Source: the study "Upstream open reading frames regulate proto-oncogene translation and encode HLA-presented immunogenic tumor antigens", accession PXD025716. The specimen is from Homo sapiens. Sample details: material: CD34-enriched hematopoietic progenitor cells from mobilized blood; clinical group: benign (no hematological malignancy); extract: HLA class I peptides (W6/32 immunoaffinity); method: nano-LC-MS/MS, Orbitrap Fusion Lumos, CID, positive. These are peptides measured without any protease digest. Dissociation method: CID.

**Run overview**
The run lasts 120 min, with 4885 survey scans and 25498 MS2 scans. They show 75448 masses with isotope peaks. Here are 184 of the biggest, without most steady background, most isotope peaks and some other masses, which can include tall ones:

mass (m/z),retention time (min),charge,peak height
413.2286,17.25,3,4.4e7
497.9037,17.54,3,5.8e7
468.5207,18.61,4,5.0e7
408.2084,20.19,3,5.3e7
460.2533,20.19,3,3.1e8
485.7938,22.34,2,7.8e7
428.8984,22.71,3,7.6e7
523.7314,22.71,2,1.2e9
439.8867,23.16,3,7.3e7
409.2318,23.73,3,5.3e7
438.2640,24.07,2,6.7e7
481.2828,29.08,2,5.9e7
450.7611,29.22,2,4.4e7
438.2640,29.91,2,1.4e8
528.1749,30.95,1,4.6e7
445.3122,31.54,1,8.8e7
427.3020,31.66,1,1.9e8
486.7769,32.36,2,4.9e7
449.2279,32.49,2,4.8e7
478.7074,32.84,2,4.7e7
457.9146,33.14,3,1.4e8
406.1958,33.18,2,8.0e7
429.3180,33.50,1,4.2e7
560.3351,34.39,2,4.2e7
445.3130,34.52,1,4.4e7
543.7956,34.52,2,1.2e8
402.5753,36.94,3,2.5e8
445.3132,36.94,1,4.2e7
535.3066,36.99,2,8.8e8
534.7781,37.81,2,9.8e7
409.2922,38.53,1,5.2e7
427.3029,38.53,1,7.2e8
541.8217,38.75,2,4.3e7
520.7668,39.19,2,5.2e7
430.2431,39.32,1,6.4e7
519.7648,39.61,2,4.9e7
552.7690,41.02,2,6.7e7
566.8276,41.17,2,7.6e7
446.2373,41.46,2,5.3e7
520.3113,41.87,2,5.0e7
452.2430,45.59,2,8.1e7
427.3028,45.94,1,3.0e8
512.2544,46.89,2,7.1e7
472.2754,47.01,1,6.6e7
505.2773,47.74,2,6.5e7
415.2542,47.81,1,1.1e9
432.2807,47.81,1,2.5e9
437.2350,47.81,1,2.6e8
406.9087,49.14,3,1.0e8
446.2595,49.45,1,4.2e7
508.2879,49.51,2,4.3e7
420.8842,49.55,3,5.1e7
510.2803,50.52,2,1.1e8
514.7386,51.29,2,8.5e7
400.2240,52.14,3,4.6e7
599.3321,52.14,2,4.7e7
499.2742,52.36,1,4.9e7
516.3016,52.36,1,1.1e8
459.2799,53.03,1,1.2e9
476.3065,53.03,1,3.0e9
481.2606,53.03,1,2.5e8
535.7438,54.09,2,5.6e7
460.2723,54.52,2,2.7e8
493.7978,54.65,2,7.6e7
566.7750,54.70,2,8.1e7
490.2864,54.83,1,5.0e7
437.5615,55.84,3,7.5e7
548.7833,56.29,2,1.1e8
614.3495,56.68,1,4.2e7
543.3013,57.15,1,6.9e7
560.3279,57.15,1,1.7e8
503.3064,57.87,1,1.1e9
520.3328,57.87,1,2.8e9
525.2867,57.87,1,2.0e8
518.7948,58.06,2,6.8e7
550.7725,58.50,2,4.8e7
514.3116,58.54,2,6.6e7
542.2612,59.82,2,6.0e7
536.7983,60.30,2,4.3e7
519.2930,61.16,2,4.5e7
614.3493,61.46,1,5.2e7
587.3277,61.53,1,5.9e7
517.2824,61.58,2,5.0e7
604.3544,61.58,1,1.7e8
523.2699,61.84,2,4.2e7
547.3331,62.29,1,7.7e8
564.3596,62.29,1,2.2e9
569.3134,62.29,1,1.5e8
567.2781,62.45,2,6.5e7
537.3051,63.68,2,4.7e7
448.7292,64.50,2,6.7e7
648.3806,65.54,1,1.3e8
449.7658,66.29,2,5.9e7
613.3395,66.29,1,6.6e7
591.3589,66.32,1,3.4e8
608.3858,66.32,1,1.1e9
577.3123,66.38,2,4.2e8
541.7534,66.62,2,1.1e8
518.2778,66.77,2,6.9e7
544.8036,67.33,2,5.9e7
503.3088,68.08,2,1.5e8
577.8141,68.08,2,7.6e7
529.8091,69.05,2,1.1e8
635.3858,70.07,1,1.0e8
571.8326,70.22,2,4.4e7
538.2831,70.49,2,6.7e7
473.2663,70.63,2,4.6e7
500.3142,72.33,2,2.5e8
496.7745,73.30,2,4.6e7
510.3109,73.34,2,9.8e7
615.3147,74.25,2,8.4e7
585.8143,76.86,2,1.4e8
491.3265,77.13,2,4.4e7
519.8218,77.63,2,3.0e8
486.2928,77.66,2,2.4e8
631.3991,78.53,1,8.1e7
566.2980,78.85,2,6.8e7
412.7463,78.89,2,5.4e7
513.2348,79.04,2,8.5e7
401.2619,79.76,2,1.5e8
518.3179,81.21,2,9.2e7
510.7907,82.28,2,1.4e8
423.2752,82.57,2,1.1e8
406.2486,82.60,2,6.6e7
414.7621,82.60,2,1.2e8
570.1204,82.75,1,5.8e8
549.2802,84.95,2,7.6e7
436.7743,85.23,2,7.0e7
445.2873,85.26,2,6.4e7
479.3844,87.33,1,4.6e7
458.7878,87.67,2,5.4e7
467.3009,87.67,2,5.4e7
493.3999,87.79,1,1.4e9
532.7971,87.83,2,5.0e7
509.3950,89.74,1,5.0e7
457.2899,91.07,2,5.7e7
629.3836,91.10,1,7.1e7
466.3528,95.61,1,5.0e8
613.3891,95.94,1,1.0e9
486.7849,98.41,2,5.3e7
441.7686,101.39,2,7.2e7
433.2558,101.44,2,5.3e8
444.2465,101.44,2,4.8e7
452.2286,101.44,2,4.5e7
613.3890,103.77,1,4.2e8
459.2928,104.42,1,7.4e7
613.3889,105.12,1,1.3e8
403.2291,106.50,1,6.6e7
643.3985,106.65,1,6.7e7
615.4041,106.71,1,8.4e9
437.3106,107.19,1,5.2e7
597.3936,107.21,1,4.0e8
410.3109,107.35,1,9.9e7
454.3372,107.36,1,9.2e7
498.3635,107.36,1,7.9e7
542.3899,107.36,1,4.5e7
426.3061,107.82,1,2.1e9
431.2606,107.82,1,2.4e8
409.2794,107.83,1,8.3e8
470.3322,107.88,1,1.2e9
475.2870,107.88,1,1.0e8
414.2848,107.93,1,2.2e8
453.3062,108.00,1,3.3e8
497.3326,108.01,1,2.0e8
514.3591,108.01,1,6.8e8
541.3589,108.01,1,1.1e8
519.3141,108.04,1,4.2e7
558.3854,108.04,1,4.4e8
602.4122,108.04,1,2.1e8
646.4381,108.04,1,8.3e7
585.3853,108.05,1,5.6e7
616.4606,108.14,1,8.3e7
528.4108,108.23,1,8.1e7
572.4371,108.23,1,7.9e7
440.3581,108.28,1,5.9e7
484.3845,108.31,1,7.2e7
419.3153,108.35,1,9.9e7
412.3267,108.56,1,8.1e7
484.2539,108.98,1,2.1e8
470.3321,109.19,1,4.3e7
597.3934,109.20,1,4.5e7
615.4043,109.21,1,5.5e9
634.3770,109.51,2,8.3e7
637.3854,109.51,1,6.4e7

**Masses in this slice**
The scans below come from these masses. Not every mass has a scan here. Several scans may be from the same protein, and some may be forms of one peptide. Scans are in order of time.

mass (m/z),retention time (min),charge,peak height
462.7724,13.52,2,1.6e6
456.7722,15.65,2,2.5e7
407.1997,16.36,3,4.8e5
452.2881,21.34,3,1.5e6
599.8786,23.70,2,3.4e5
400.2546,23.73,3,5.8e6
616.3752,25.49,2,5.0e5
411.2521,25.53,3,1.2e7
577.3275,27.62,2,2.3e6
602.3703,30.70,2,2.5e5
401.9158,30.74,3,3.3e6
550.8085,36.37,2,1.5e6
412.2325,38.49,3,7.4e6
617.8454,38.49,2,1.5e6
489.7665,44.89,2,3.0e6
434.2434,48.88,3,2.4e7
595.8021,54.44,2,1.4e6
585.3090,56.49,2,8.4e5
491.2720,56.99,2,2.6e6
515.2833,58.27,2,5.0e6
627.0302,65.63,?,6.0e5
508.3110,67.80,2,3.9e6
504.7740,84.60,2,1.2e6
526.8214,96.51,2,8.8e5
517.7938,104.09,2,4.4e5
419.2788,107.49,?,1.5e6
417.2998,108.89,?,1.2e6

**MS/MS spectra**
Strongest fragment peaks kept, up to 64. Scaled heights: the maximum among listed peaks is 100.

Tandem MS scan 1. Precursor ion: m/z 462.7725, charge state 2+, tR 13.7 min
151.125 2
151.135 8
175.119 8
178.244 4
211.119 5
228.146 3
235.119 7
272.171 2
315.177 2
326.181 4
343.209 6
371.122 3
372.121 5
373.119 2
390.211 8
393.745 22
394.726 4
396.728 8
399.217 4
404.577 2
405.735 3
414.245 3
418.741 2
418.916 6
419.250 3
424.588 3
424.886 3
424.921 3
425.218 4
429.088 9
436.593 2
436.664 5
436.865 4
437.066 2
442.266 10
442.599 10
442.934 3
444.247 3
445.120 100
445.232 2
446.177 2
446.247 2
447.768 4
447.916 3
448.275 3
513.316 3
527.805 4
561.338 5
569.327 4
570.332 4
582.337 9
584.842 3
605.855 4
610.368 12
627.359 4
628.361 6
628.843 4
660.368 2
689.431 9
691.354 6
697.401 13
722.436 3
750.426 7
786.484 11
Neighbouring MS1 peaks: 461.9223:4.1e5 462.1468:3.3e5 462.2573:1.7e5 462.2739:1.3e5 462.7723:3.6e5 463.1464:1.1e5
Plausible peptides: {"ARSPVAPAR": "99%"}
Protein: Transcription factor MafG (MAFG, O15525)
Fragment annotation: 175.119 [y1], 211.119 [b2-NH3], 228.146 [b2], 315.177 [b3], 326.181 [y3-NH3], 343.209 [y3], 414.245 [y4], 418.741 [y8-NH3^2+], 513.316 [y5], 582.337 [b6], 610.368 [y6], 697.401 [y7], 722.436 [a8], 750.426 [b8]

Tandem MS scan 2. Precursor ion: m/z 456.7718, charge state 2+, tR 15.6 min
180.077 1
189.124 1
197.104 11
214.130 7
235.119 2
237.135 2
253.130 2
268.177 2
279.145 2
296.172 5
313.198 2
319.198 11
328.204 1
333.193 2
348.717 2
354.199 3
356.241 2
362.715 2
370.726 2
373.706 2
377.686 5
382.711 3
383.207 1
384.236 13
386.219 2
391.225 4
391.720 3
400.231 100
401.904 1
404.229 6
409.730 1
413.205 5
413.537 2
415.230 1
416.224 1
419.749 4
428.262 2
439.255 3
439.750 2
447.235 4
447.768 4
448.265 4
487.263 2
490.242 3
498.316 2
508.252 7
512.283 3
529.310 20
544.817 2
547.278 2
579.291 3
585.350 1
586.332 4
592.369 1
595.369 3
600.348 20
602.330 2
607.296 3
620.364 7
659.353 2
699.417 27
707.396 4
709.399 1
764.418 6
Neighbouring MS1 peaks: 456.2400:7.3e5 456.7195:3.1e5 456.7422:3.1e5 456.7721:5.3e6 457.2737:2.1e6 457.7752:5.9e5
Plausible peptides: {"GRVAPRSGL": "99%"}
Protein: Deoxyuridine 5'-triphosphate nucleotidohydrolase, mitochondrial (DUT, P33316)
Fragment annotation: 189.124 [y2], 197.104 [b2-NH3], 214.130 [b2], 296.172 [b3-NH3], 313.198 [b3], 319.198 [b6^2+], 354.199 [b7-NH3^2+], 356.241 [a4], 362.715 [b7^2+], 382.711 [b8-NH3^2+], 384.236 [b4], 391.225 [b8^2+], 415.230 [y4-NH3], 419.749 [y8-NH3^2+], 428.262 [y8^2+], 447.768 [prec-H2O^2+], 512.283 [y5-NH3], 529.310 [y5], 600.348 [y6], 620.364 [b6-NH3], 699.417 [y7], 707.396 [b7-NH3], 764.418 [b8-NH3]
Probable second peptide in the scan: FGKAPGTPH, 2+, precursor 456.24. Ions: 253.130 [y2], 333.193 [b3], 404.229 [b4], 508.252 [y5], 579.291 [y6], 659.353 [b7]

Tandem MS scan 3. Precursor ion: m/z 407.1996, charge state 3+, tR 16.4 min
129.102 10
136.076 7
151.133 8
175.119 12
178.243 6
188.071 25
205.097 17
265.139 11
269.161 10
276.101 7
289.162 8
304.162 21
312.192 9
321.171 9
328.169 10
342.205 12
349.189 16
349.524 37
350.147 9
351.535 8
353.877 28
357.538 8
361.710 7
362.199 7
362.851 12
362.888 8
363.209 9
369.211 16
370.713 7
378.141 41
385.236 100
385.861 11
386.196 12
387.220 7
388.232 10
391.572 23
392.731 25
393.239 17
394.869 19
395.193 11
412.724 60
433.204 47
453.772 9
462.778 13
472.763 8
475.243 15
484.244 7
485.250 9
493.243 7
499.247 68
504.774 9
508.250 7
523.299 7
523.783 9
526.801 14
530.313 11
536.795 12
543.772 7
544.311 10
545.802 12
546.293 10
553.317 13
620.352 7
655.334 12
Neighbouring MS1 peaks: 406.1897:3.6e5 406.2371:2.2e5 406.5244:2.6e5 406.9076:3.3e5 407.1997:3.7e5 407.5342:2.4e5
Plausible peptides: {"EEHPSHKAVW": "90%"}
Protein: BAG family molecular chaperone regulator 5 (BAG5, Q9UL15)
Fragment annotation: 205.097 [y1], 304.162 [y2], 321.171 [y8^3+], 350.147 [b6-H2O^2+], 378.141 [b3-H2O], 412.724 [y7^2+], 499.247 [b9-H2O^2+], 508.250 [b9^2+], 620.352 [int. PSHKAV]

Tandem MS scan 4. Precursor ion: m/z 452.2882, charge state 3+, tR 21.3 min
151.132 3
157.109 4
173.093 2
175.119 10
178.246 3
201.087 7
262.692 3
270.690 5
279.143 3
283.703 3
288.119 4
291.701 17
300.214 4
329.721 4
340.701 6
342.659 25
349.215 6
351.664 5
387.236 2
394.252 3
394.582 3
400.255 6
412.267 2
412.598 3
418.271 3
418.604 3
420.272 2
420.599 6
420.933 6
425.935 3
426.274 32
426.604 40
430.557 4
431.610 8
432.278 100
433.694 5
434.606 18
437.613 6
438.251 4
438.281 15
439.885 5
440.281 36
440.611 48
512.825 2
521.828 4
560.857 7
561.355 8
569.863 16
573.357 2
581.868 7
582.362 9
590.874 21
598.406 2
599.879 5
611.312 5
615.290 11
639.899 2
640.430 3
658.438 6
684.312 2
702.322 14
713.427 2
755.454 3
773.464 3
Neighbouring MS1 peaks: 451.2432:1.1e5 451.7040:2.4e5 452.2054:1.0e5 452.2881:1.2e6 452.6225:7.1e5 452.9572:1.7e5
Plausible peptides: {"RRLRDLLTRR": "99%"}
Protein: Delta(3,5)-Delta(2,4)-dienoyl-CoA isomerase, mitochondrial (ECH1, Q13011)
Fragment annotation: 157.109 [b2^2+], 175.119 [y1], 291.701 [b4^2+], 329.721 [y5^2+], 340.701 [b5-NH3^2+], 349.215 [b5^2+], 387.236 [y6^2+], 400.255 [y9^3+], 512.825 [b8^2+], 521.828 [y8^2+], 581.868 [b9-H2O^2+], 582.362 [b9-NH3^2+], 590.874 [b9^2+], 599.879 [y9^2+], 640.430 [y5-H2O], 658.438 [y5], 755.454 [y6-H2O], 773.464 [y6]

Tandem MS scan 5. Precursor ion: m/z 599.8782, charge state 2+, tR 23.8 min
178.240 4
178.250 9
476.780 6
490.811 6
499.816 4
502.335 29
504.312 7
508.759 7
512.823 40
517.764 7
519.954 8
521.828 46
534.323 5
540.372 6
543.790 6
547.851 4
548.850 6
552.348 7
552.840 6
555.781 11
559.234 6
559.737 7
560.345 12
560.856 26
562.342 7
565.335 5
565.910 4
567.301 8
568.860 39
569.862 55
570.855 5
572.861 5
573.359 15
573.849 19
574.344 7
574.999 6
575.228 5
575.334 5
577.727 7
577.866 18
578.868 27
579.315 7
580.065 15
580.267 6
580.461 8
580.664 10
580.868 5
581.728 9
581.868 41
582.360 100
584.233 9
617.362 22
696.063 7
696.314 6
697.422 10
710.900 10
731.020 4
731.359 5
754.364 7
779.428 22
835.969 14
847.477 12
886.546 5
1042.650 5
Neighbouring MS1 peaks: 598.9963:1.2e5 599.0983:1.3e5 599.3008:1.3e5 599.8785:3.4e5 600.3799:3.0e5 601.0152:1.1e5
Against scan 4, this peptide measures about 156.10 Da lighter. Shared peaks include that scan's b8^2+. Shifted by that mass, divided by the ion's charge: that scan's y5 to 502.335 (y4 here), y6 to 617.362 (y5 here), y9^2+ to 521.828 (y8^2+ here).
Plausible peptides: {"RRLRDLLTR": "99%"}
Protein: Delta(3,5)-Delta(2,4)-dienoyl-CoA isomerase, mitochondrial (ECH1, Q13011)
Fragment annotation: 502.335 [y4], 504.312 [b8-NH3^2+], 512.823 [b8^2+], 521.828 [y8^2+], 617.362 [y5], 697.422 [b5], 886.546 [y7], 1042.650 [y8]

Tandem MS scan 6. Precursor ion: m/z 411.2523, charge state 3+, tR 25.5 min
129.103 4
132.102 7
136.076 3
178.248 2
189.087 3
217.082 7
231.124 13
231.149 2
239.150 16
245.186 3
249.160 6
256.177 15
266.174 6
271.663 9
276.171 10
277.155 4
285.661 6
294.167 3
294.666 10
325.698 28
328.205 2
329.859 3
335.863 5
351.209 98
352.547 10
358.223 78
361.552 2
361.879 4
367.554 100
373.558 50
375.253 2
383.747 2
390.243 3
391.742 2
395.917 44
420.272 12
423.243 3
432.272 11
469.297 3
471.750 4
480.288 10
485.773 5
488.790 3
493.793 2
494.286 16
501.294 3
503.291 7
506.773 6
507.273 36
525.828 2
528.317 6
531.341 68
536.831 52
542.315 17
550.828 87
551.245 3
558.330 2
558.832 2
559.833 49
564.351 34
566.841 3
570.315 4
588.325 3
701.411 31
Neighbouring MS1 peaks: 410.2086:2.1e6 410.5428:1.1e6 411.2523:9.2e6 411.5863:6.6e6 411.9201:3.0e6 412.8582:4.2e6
Plausible peptides: {"VRFKHRYLL": "99%"}
Protein: Ribonuclease P/MRP protein subunit POP5 (POP5, Q969H6)
Fragment annotation: 132.102 [y1], 136.076 [immonium Y], 239.150 [b2-NH3], 245.186 [y2], 249.160 [int. YL-CO], 256.177 [b2], 266.174 [b4^2+], 276.171 [int. FK], 277.155 [int. YL], 294.167 [int. HR], 325.698 [b5-H2O^2+], 351.209 [y5^2+], 375.253 [a3], 432.272 [int. RFK], 485.773 [b7-NH3^2+], 488.790 [y7^2+], 494.286 [b7^2+], 531.341 [b4], 542.315 [b8-NH3^2+], 550.828 [b8^2+], 558.330 [y8-NH3^2+], 558.832 [y8-NH3^2+ M+1], 564.351 [y4], 566.841 [y8^2+], 570.315 [int. HRYL], 701.411 [y5]

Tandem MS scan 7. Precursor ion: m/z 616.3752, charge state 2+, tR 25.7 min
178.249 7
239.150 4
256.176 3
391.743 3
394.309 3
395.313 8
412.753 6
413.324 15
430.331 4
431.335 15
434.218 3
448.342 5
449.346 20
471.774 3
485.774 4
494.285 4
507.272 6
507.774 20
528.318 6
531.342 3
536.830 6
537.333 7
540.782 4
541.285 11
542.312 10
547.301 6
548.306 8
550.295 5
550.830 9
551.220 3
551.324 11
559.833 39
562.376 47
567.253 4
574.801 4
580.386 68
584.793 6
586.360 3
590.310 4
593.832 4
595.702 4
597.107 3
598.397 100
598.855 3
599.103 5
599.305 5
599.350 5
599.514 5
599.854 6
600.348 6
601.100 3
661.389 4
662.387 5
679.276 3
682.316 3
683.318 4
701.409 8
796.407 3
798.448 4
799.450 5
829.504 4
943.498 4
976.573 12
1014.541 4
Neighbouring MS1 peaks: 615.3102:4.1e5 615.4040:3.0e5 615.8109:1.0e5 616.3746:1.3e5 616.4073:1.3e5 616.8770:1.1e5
Same neutral mass as scan 6, in a different charge state and at about the same time. Shared peaks include that scan's b2, b4, b7^2+, b8^2+ and y5.
Plausible peptides: {"VRFKHRYLL": "90%"}
Protein: Ribonuclease P/MRP protein subunit POP5 (POP5, Q969H6)
Fragment annotation: 239.150 [b2-NH3], 256.176 [b2], 412.753 [b6^2+], 485.774 [b7-NH3^2+], 494.285 [b7^2+], 531.342 [b4], 542.312 [b8-NH3^2+], 550.830 [b8^2+], 701.409 [y5], 829.504 [y6], 976.573 [y7]

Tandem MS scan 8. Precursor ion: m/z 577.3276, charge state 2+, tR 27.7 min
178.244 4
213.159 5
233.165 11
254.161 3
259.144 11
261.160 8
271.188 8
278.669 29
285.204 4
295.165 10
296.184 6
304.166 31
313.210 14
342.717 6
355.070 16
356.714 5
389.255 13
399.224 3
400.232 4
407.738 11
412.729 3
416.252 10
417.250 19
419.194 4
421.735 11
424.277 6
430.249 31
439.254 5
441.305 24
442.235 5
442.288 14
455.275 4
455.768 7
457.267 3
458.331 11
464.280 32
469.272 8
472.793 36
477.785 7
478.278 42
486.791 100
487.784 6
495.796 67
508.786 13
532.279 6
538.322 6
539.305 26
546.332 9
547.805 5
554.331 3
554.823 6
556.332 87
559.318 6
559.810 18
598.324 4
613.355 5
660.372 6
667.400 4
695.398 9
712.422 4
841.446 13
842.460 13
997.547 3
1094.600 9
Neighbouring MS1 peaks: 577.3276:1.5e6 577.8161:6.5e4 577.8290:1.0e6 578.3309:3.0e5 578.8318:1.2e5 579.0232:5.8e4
Plausible peptides: {"RRKDGVFLY": "99%"}
Protein: Large ribosomal subunit protein uL14 (RPL23, P62829)
Fragment annotation: 233.165 [int. FL-CO], 261.160 [int. FL], 278.669 [b4^2+], 285.204 [int. RK], 295.165 [y2], 296.184 [b2-NH3], 304.166 [int. GVF], 313.210 [b2], 356.714 [b6^2+], 400.232 [int. RKD], 417.250 [int. GVFL], 419.194 [int. DGVF], 421.735 [b7-NH3^2+], 424.277 [b3-NH3], 430.249 [b7^2+], 441.305 [b3], 442.235 [y3], 477.785 [b8-H2O^2+], 478.278 [b8-NH3^2+], 486.791 [b8^2+], 538.322 [b4-H2O], 539.305 [b4-NH3], 556.332 [b4], 598.324 [y5], 613.355 [b5], 695.398 [b6-NH3], 712.422 [b6], 841.446 [y7], 842.460 [b7-NH3], 997.547 [y8]

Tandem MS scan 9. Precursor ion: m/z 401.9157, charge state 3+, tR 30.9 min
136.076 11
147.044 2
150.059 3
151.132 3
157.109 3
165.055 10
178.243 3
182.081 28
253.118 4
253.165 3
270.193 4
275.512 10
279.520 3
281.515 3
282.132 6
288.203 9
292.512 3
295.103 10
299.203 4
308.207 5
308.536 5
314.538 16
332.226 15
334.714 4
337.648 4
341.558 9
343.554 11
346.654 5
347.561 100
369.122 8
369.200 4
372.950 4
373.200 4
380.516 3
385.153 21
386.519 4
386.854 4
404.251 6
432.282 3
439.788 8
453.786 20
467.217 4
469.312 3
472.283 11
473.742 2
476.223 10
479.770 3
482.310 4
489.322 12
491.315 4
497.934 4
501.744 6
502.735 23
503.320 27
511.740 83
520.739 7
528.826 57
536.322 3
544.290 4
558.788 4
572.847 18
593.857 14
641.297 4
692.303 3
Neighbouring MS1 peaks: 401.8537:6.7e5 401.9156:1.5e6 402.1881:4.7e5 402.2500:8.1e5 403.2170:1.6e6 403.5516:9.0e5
Plausible peptides: {"RRLLERVVY": "99%"}
Protein: Superkiller complex protein 3 (SKIC3, Q6PGP7)
Fragment annotation: 136.076 [immonium Y], 157.109 [b2^2+], 182.081 [y1], 270.193 [b4^2+], 334.714 [b5^2+], 404.251 [b6-NH3^2+], 453.786 [b7-NH3^2+], 503.320 [b8-NH3^2+], 536.322 [y4]

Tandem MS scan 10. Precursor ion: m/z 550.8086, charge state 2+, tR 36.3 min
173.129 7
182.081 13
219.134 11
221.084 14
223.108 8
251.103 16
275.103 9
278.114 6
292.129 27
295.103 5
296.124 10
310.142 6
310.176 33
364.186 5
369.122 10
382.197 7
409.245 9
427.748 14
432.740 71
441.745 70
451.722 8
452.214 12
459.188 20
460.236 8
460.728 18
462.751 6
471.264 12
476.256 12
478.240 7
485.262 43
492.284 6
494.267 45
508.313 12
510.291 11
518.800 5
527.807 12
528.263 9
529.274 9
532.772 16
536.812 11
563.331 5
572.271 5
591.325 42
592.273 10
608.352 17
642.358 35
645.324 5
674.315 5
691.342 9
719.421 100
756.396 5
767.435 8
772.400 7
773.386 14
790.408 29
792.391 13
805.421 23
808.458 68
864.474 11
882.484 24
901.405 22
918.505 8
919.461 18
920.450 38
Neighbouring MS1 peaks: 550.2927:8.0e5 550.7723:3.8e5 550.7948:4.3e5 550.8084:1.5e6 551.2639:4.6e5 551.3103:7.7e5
Plausible peptides: {"GRTYLKYSI": "99%"}
Protein: Histone H1.10 (H1-10, Q92522)
Fragment annotation: 219.134 [y2], 364.186 [y3-H2O], 382.197 [y3], 432.740 [b7-H2O^2+], 441.745 [b7^2+], 460.236 [b4-H2O], 476.256 [b8-H2O^2+], 478.240 [b4], 485.262 [b8^2+], 492.284 [y4-H2O], 510.291 [y4], 563.331 [a5], 591.325 [b5], 719.421 [b6], 864.474 [b7-H2O], 882.484 [b7]
Probable second peptide in the scan: YQSNVVVKY, 2+, precursor 550.29. Ions: 182.081 [y1], 292.129 [b2], 310.176 [y2], 409.245 [y3], 508.313 [y4], 592.273 [b5], 691.342 [b6], 790.408 [b7], 808.458 [y7], 918.505 [b8]

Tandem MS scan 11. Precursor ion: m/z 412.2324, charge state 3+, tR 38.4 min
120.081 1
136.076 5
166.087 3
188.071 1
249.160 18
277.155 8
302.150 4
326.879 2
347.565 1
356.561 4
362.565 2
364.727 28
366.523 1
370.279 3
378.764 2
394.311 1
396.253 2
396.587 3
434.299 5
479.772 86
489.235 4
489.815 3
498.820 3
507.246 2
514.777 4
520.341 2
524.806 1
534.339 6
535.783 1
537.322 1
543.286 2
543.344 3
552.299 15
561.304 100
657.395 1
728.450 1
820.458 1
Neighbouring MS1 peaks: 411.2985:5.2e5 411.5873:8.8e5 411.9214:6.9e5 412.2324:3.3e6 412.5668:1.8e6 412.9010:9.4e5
Plausible peptides: {"IYTEAKKVPW": "99%"}
Protein: Histone H1.10 (H1-10, Q92522)
Fragment annotation: 136.076 [immonium Y], 249.160 [a2], 277.155 [b2], 302.150 [y2], 364.727 [y6^2+], 479.772 [y8^2+], 489.235 [b4-H2O], 507.246 [b4], 552.299 [y9-H2O^2+], 561.304 [y9^2+], 728.450 [y6]

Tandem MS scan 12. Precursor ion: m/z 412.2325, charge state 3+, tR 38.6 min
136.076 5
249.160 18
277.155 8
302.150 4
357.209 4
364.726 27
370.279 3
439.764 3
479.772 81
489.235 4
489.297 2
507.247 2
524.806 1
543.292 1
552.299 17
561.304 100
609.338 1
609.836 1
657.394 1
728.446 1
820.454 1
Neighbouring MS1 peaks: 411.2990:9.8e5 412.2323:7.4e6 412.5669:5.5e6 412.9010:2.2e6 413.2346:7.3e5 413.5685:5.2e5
Same precursor as scan 11 and at about the same time. Recurring here: that scan's b2, b4, y2, y6, y6^2+, y8^2+ and y9^2+.
Plausible peptides: {"IYTEAKKVPW": "90%"}
Protein: Histone H1.10 (H1-10, Q92522)
Fragment annotation: 136.076 [immonium Y], 249.160 [a2], 277.155 [b2], 302.150 [y2], 364.726 [y6^2+], 479.772 [y8^2+], 489.235 [b4-H2O], 507.247 [b4], 552.299 [y9-H2O^2+], 561.304 [y9^2+], 728.446 [y6]

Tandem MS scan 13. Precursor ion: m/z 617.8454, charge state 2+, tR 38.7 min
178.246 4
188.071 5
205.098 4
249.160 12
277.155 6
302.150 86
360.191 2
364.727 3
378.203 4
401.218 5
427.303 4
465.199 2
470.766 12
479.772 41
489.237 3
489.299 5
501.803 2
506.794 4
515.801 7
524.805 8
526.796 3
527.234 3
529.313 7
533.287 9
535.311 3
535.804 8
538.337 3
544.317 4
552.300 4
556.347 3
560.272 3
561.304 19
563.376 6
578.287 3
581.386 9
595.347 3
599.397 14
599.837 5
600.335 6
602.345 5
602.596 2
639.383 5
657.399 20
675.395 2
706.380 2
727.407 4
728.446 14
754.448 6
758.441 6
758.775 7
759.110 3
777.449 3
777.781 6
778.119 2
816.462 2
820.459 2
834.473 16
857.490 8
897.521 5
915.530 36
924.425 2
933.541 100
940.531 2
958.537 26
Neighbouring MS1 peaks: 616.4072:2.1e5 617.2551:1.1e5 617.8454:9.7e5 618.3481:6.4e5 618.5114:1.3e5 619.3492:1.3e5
The same neutral mass as scan 12, in a different charge state and at about the same time. Shared peaks include that scan's b2, y2, y6, y6^2+, y8^2+ and y9^2+.
Plausible peptides: {"IYTEAKKVPW": "99%"}
Protein: Histone H1.10 (H1-10, Q92522)
Fragment annotation: 205.098 [y1], 249.160 [a2], 277.155 [b2], 302.150 [y2], 360.191 [b3-H2O], 364.727 [y6^2+], 378.203 [b3], 401.218 [y3], 427.303 [int. AKKV], 465.199 [int. YTEA], 470.766 [y8-H2O^2+], 479.772 [y8^2+], 489.237 [b4-H2O], 506.794 [b9-H2O^2+], 515.801 [b9^2+], 529.313 [y4], 552.300 [y9-H2O^2+], 560.272 [b5-H2O], 561.304 [y9^2+], 578.287 [b5], 706.380 [b6], 728.446 [y6], 816.462 [b7-H2O], 834.473 [b7], 857.490 [y7], 915.530 [b8-H2O], 933.541 [b8], 940.531 [y8-H2O], 958.537 [y8]

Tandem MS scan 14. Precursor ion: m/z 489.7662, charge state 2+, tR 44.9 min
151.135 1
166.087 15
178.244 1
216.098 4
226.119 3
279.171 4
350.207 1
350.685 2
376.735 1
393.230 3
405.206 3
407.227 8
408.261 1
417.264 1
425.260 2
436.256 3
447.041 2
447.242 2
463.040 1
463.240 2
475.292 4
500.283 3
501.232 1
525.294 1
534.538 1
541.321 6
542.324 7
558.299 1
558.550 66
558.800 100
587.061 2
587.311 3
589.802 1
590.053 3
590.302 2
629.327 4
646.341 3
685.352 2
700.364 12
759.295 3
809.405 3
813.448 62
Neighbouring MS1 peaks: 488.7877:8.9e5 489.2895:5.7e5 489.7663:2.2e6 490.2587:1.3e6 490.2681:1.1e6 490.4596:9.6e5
Plausible peptides: {"KGSQVEALF": "95%"}
Protein: Neutrophil cytosol factor 2 (NCF2, P19878)
Fragment annotation: 166.087 [y1], 279.171 [y2], 350.207 [y3], 350.685 [b7^2+], 407.227 [b8^2+], 500.283 [b5], 629.327 [b6], 700.364 [b7], 813.448 [b8]

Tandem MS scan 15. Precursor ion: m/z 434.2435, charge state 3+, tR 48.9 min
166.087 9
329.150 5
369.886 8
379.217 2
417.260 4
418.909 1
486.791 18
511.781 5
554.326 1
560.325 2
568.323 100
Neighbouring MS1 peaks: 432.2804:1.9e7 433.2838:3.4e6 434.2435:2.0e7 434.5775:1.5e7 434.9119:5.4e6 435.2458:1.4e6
Plausible peptides: {"RRKDGVFLYF": "60%"}
Protein: Large ribosomal subunit protein uL14 (RPL23, P62829), if the peptide is right
Fragment annotation: 166.087 [y1], 329.150 [y2], 486.791 [b8^2+], 568.323 [b9^2+]

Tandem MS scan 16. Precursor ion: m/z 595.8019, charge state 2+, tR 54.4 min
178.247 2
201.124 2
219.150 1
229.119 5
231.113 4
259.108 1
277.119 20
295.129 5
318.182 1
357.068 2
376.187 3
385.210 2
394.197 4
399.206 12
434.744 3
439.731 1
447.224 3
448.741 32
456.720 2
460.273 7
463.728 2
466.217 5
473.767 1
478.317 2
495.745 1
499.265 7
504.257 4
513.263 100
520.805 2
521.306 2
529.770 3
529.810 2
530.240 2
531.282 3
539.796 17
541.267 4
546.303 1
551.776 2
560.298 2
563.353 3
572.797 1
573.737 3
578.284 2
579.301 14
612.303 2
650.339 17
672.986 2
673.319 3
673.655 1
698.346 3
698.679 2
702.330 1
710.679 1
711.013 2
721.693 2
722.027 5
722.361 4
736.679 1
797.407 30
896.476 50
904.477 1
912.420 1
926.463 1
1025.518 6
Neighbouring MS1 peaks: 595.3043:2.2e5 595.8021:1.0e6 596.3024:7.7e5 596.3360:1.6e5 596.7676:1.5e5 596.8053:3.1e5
Plausible peptides: {"GRHDIAFVEF": "99%"}
Protein: U1 small nuclear ribonucleoprotein A (SNRPA, P09012) (or a close relative)
Fragment annotation: 201.124 [int. DI-CO], 229.119 [int. DI], 277.119 [y2-H2O], 295.129 [y2], 318.182 [int. AFV], 376.187 [y3-H2O], 394.197 [y3], 399.206 [b7^2+], 447.224 [int. DIAF], 448.741 [b8^2+], 466.217 [b4], 504.257 [b9-H2O^2+], 513.263 [b9^2+], 541.267 [y4], 579.301 [b5], 612.303 [y5], 650.339 [b6], 797.407 [b7], 896.476 [b8], 1025.518 [b9]

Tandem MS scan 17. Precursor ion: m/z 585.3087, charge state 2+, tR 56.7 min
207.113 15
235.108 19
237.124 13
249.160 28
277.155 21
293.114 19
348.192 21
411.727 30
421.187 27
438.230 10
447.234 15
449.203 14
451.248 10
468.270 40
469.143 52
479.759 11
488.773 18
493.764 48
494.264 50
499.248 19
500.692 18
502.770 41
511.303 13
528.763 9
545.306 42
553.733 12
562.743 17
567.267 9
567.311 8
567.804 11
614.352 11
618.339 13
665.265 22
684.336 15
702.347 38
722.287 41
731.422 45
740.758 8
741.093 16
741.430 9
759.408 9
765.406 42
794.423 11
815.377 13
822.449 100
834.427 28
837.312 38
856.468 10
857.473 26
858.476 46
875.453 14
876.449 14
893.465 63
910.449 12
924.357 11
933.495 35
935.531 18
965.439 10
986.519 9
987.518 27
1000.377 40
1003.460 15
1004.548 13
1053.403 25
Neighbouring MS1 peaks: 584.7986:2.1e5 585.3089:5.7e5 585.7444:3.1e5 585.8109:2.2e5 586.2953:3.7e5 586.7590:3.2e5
Plausible peptides: {"LYGDLEAILY": "80%"}
Protein: Uncharacterized protein FLJ43738 (Q6ZUG5), if the peptide is right
Fragment annotation: 249.160 [a2], 277.155 [b2], 449.203 [b4], 875.453 [b8], 876.449 [b8 M+1], 893.465 [y8]

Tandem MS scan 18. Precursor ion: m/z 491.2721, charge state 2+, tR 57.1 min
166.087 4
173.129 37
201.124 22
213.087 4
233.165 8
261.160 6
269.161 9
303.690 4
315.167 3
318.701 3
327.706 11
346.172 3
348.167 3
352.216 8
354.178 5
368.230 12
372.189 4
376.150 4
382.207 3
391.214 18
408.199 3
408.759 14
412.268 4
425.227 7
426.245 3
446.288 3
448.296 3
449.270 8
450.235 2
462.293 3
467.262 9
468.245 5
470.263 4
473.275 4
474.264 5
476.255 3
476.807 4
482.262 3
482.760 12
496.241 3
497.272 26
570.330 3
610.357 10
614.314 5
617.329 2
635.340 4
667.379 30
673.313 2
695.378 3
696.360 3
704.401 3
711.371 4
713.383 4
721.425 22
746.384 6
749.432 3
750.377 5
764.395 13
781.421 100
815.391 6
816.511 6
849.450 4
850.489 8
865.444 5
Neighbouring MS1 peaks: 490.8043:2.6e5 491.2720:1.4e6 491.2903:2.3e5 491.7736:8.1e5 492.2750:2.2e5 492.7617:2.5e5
Plausible peptides: {"SLNGLEVHL": "99%"}
Protein: BLOC-3 complex member HPS4 (HPS4, Q9NQG7)
Fragment annotation: 173.129 [a2], 201.124 [b2], 269.161 [y2], 315.167 [b3], 354.178 [b4-H2O], 368.230 [y3], 372.189 [b4], 382.207 [y7-H2O^2+], 391.214 [y7^2+], 467.262 [b5-H2O], 468.245 [b5-NH3], 482.262 [prec-H2O^2+], 482.760 [prec-NH3^2+], 497.272 [y4], 610.357 [y5], 614.314 [b6], 667.379 [y6], 695.378 [b7-H2O], 696.360 [b7-NH3], 713.383 [b7], 764.395 [y7-NH3], 781.421 [y7]

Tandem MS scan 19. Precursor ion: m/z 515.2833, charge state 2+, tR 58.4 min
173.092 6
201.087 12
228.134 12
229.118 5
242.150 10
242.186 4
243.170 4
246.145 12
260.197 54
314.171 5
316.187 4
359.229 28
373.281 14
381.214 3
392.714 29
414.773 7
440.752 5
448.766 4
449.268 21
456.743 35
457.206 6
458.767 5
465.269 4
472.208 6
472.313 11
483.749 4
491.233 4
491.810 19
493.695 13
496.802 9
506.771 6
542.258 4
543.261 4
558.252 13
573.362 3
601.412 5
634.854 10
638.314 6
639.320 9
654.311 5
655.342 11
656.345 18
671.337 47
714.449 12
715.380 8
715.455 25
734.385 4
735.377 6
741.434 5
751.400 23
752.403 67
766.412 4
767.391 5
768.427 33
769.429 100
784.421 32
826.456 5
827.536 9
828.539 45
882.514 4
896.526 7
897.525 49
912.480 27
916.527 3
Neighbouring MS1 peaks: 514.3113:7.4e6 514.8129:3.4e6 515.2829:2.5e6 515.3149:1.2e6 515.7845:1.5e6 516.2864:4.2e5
Plausible peptides: {"VQNDTLLQV": "95%"}
Protein: Histone H1.10 (H1-10, Q92522)
Fragment annotation: 228.134 [b2], 229.118 [y2-NH3], 246.145 [y2], 359.229 [y3], 457.206 [b4], 472.313 [y4], 506.771 [prec-NH3^2+], 558.252 [b5], 573.362 [y5], 654.311 [b6-NH3], 671.337 [b6], 766.412 [b7-H2O], 767.391 [b7-NH3], 784.421 [b7], 912.480 [b8]
Probable second peptide in the scan: AEINNIIKI, 2+, precursor 514.31. Ions: 201.087 [b2], 260.197 [y2], 314.171 [b3], 373.281 [y3], 542.258 [b5], 655.342 [b6], 714.449 [y6], 768.427 [b7], 827.536 [y7], 896.526 [b8]

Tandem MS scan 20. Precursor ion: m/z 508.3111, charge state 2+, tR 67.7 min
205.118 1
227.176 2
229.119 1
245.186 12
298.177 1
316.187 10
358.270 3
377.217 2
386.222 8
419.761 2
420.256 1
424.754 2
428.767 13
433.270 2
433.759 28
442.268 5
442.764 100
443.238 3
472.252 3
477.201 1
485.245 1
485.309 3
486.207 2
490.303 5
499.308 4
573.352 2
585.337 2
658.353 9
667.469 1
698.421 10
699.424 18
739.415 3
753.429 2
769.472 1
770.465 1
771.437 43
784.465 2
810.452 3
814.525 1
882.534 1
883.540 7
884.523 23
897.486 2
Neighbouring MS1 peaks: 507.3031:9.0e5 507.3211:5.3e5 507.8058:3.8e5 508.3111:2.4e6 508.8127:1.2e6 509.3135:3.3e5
Plausible peptides: {"SRLDSVLLL": "99%"}
Protein: Exosome complex component RRP4 (EXOSC2, Q13868)
Fragment annotation: 227.176 [y2-H2O], 229.119 [int. LD], 245.186 [y2], 358.270 [y3], 377.217 [b7-H2O^2+], 386.222 [b7^2+], 433.759 [b8-H2O^2+], 442.764 [b8^2+], 472.252 [b4], 499.308 [prec-H2O^2+], 658.353 [b6], 753.429 [b7-H2O], 771.437 [b7], 884.523 [b8]

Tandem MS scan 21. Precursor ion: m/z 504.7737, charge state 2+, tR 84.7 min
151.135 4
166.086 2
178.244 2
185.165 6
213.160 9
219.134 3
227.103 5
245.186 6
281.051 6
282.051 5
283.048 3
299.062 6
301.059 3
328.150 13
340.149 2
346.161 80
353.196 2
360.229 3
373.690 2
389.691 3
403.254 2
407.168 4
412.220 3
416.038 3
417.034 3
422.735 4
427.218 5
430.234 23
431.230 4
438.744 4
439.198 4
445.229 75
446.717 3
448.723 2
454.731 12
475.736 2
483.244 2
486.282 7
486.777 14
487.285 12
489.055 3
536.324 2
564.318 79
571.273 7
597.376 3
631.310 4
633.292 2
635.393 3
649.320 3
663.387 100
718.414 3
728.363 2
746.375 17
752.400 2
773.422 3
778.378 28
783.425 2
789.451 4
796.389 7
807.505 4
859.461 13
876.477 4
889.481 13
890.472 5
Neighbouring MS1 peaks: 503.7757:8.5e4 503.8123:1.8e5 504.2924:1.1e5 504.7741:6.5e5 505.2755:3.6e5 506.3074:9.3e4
Plausible peptides: {"VLFGFVPET": "99%"}
Protein: Neutrophil cytosol factor 2 (NCF2, P19878)
Fragment annotation: 185.165 [a2], 213.160 [b2], 227.103 [int. PE], 328.150 [y3-H2O], 346.161 [y3], 360.229 [b3], 427.218 [y4-H2O], 445.229 [y4], 536.324 [a5], 564.318 [b5], 631.310 [y6-H2O], 635.393 [a6], 649.320 [y6], 663.387 [b6], 778.378 [y7-H2O], 796.389 [y7], 889.481 [b8]

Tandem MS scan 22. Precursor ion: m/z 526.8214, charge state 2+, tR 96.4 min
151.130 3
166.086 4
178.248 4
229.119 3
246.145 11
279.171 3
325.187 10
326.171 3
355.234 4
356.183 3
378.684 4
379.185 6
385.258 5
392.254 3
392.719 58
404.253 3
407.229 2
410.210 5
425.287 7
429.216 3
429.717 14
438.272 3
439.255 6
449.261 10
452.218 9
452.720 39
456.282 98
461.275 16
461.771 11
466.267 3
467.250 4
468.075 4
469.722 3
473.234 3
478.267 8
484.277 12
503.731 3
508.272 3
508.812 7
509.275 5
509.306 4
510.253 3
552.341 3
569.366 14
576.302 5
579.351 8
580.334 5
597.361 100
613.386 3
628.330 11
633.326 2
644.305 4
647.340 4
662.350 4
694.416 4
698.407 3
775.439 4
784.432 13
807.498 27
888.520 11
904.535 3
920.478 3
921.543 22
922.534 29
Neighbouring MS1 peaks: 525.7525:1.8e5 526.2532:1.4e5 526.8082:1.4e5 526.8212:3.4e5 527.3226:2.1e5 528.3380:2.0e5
Plausible peptides: {"QLLELPLNL": "99%"}
Protein: E1A-binding protein p400 (EP400, Q96L91)
Fragment annotation: 229.119 [y2-NH3], 246.145 [y2], 325.187 [int. PLN], 355.234 [b3], 438.272 [y4-H2O], 439.255 [y4-NH3], 456.282 [y4], 466.267 [b4-H2O], 467.250 [b4-NH3], 484.277 [b4], 552.341 [y5-NH3], 569.366 [y5], 579.351 [b5-H2O], 580.334 [b5-NH3], 597.361 [b5], 694.416 [b6], 698.407 [y6], 807.498 [b7], 921.543 [b8]

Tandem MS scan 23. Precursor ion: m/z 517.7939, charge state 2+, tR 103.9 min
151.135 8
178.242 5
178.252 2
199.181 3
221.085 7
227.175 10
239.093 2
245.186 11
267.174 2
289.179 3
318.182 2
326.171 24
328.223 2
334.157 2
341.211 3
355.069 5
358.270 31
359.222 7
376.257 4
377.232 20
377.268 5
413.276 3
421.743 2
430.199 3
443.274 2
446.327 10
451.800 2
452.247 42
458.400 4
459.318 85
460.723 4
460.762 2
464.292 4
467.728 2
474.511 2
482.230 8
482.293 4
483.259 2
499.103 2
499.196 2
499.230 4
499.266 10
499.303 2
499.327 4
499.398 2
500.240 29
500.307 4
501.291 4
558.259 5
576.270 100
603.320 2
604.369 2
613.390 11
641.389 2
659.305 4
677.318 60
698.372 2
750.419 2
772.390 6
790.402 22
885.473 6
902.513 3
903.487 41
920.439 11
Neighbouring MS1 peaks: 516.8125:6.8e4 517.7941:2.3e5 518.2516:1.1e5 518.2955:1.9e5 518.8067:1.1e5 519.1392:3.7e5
Plausible peptides: {"SLM[Oxidation]DLTLLL": "99%"}
Protein: Tubulin-specific chaperone D (TBCD, Q9BTW9)
Fragment annotation: 227.175 [y2-H2O], 245.186 [y2], 328.223 [int. LTL], 358.270 [y3], 459.318 [y4], 558.259 [b5-H2O], 576.270 [b5], 659.305 [b6-H2O], 677.318 [b6], 772.390 [b7-H2O], 790.402 [b7], 885.473 [b8-H2O], 903.487 [b8]

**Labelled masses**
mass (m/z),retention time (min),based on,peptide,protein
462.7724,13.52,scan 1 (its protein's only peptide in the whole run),ARSPVAPAR,MAFG (rests on one peptide)
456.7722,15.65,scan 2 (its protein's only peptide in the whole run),GRVAPRSGL,DUT (rests on one peptide)
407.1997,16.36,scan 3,EEHPSHKAVW,BAG5
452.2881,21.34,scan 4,RRLRDLLTRR,ECH1
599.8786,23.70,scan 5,RRLRDLLTR,ECH1
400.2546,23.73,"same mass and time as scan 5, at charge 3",RRLRDLLTR,ECH1
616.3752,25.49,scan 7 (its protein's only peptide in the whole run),VRFKHRYLL,POP5 (rests on one peptide)
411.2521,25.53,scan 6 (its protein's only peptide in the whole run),VRFKHRYLL,POP5 (rests on one peptide)
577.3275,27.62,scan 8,RRKDGVFLY,RPL23
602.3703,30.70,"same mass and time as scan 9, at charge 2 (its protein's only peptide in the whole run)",RRLLERVVY,SKIC3 (rests on one peptide)
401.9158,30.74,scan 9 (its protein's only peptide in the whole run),RRLLERVVY,SKIC3 (rests on one peptide)
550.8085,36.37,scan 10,GRTYLKYSI,H1-10
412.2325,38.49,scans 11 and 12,IYTEAKKVPW,H1-10
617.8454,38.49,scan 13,IYTEAKKVPW,H1-10
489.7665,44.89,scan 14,KGSQVEALF,NCF2
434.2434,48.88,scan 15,RRKDGVFLYF (uncertain),"RPL23, if the peptide is right"
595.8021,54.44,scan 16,GRHDIAFVEF,SNRPA (or a close relative)
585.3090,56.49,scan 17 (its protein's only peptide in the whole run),LYGDLEAILY (uncertain),"Uncharacterized protein FLJ43738 (Q6ZUG5), if the peptide is right (rests on one peptide)"
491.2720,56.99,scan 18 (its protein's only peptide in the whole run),SLNGLEVHL,HPS4 (rests on one peptide)
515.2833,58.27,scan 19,VQNDTLLQV,H1-10
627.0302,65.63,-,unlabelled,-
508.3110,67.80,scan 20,SRLDSVLLL,EXOSC2
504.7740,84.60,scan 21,VLFGFVPET,NCF2
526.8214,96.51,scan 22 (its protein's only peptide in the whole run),QLLELPLNL,EP400 (rests on one peptide)
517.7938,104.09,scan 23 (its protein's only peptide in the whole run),SLM[Oxidation]DLTLLL,TBCD (rests on one peptide)
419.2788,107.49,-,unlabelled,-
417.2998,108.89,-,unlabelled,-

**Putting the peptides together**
- Scans 4 and 5: 2 peptides of Delta(3,5)-Delta(2,4)-dienoyl-CoA isomerase, mitochondrial (ECH1, Q13011). These scans cover residues 9-18 of its 328 residues.
- Scans 10, 11, 12, 13 and 19: 3 peptides of Histone H1.10 (H1-10, Q92522). These scans cover residues 70-79, 85-93 and 97-105 of its 213 residues.
- Scans 14 and 21: 2 peptides of Neutrophil cytosol factor 2 (NCF2, P19878). These scans cover residues 247-255 and 458-466 of its 526 residues.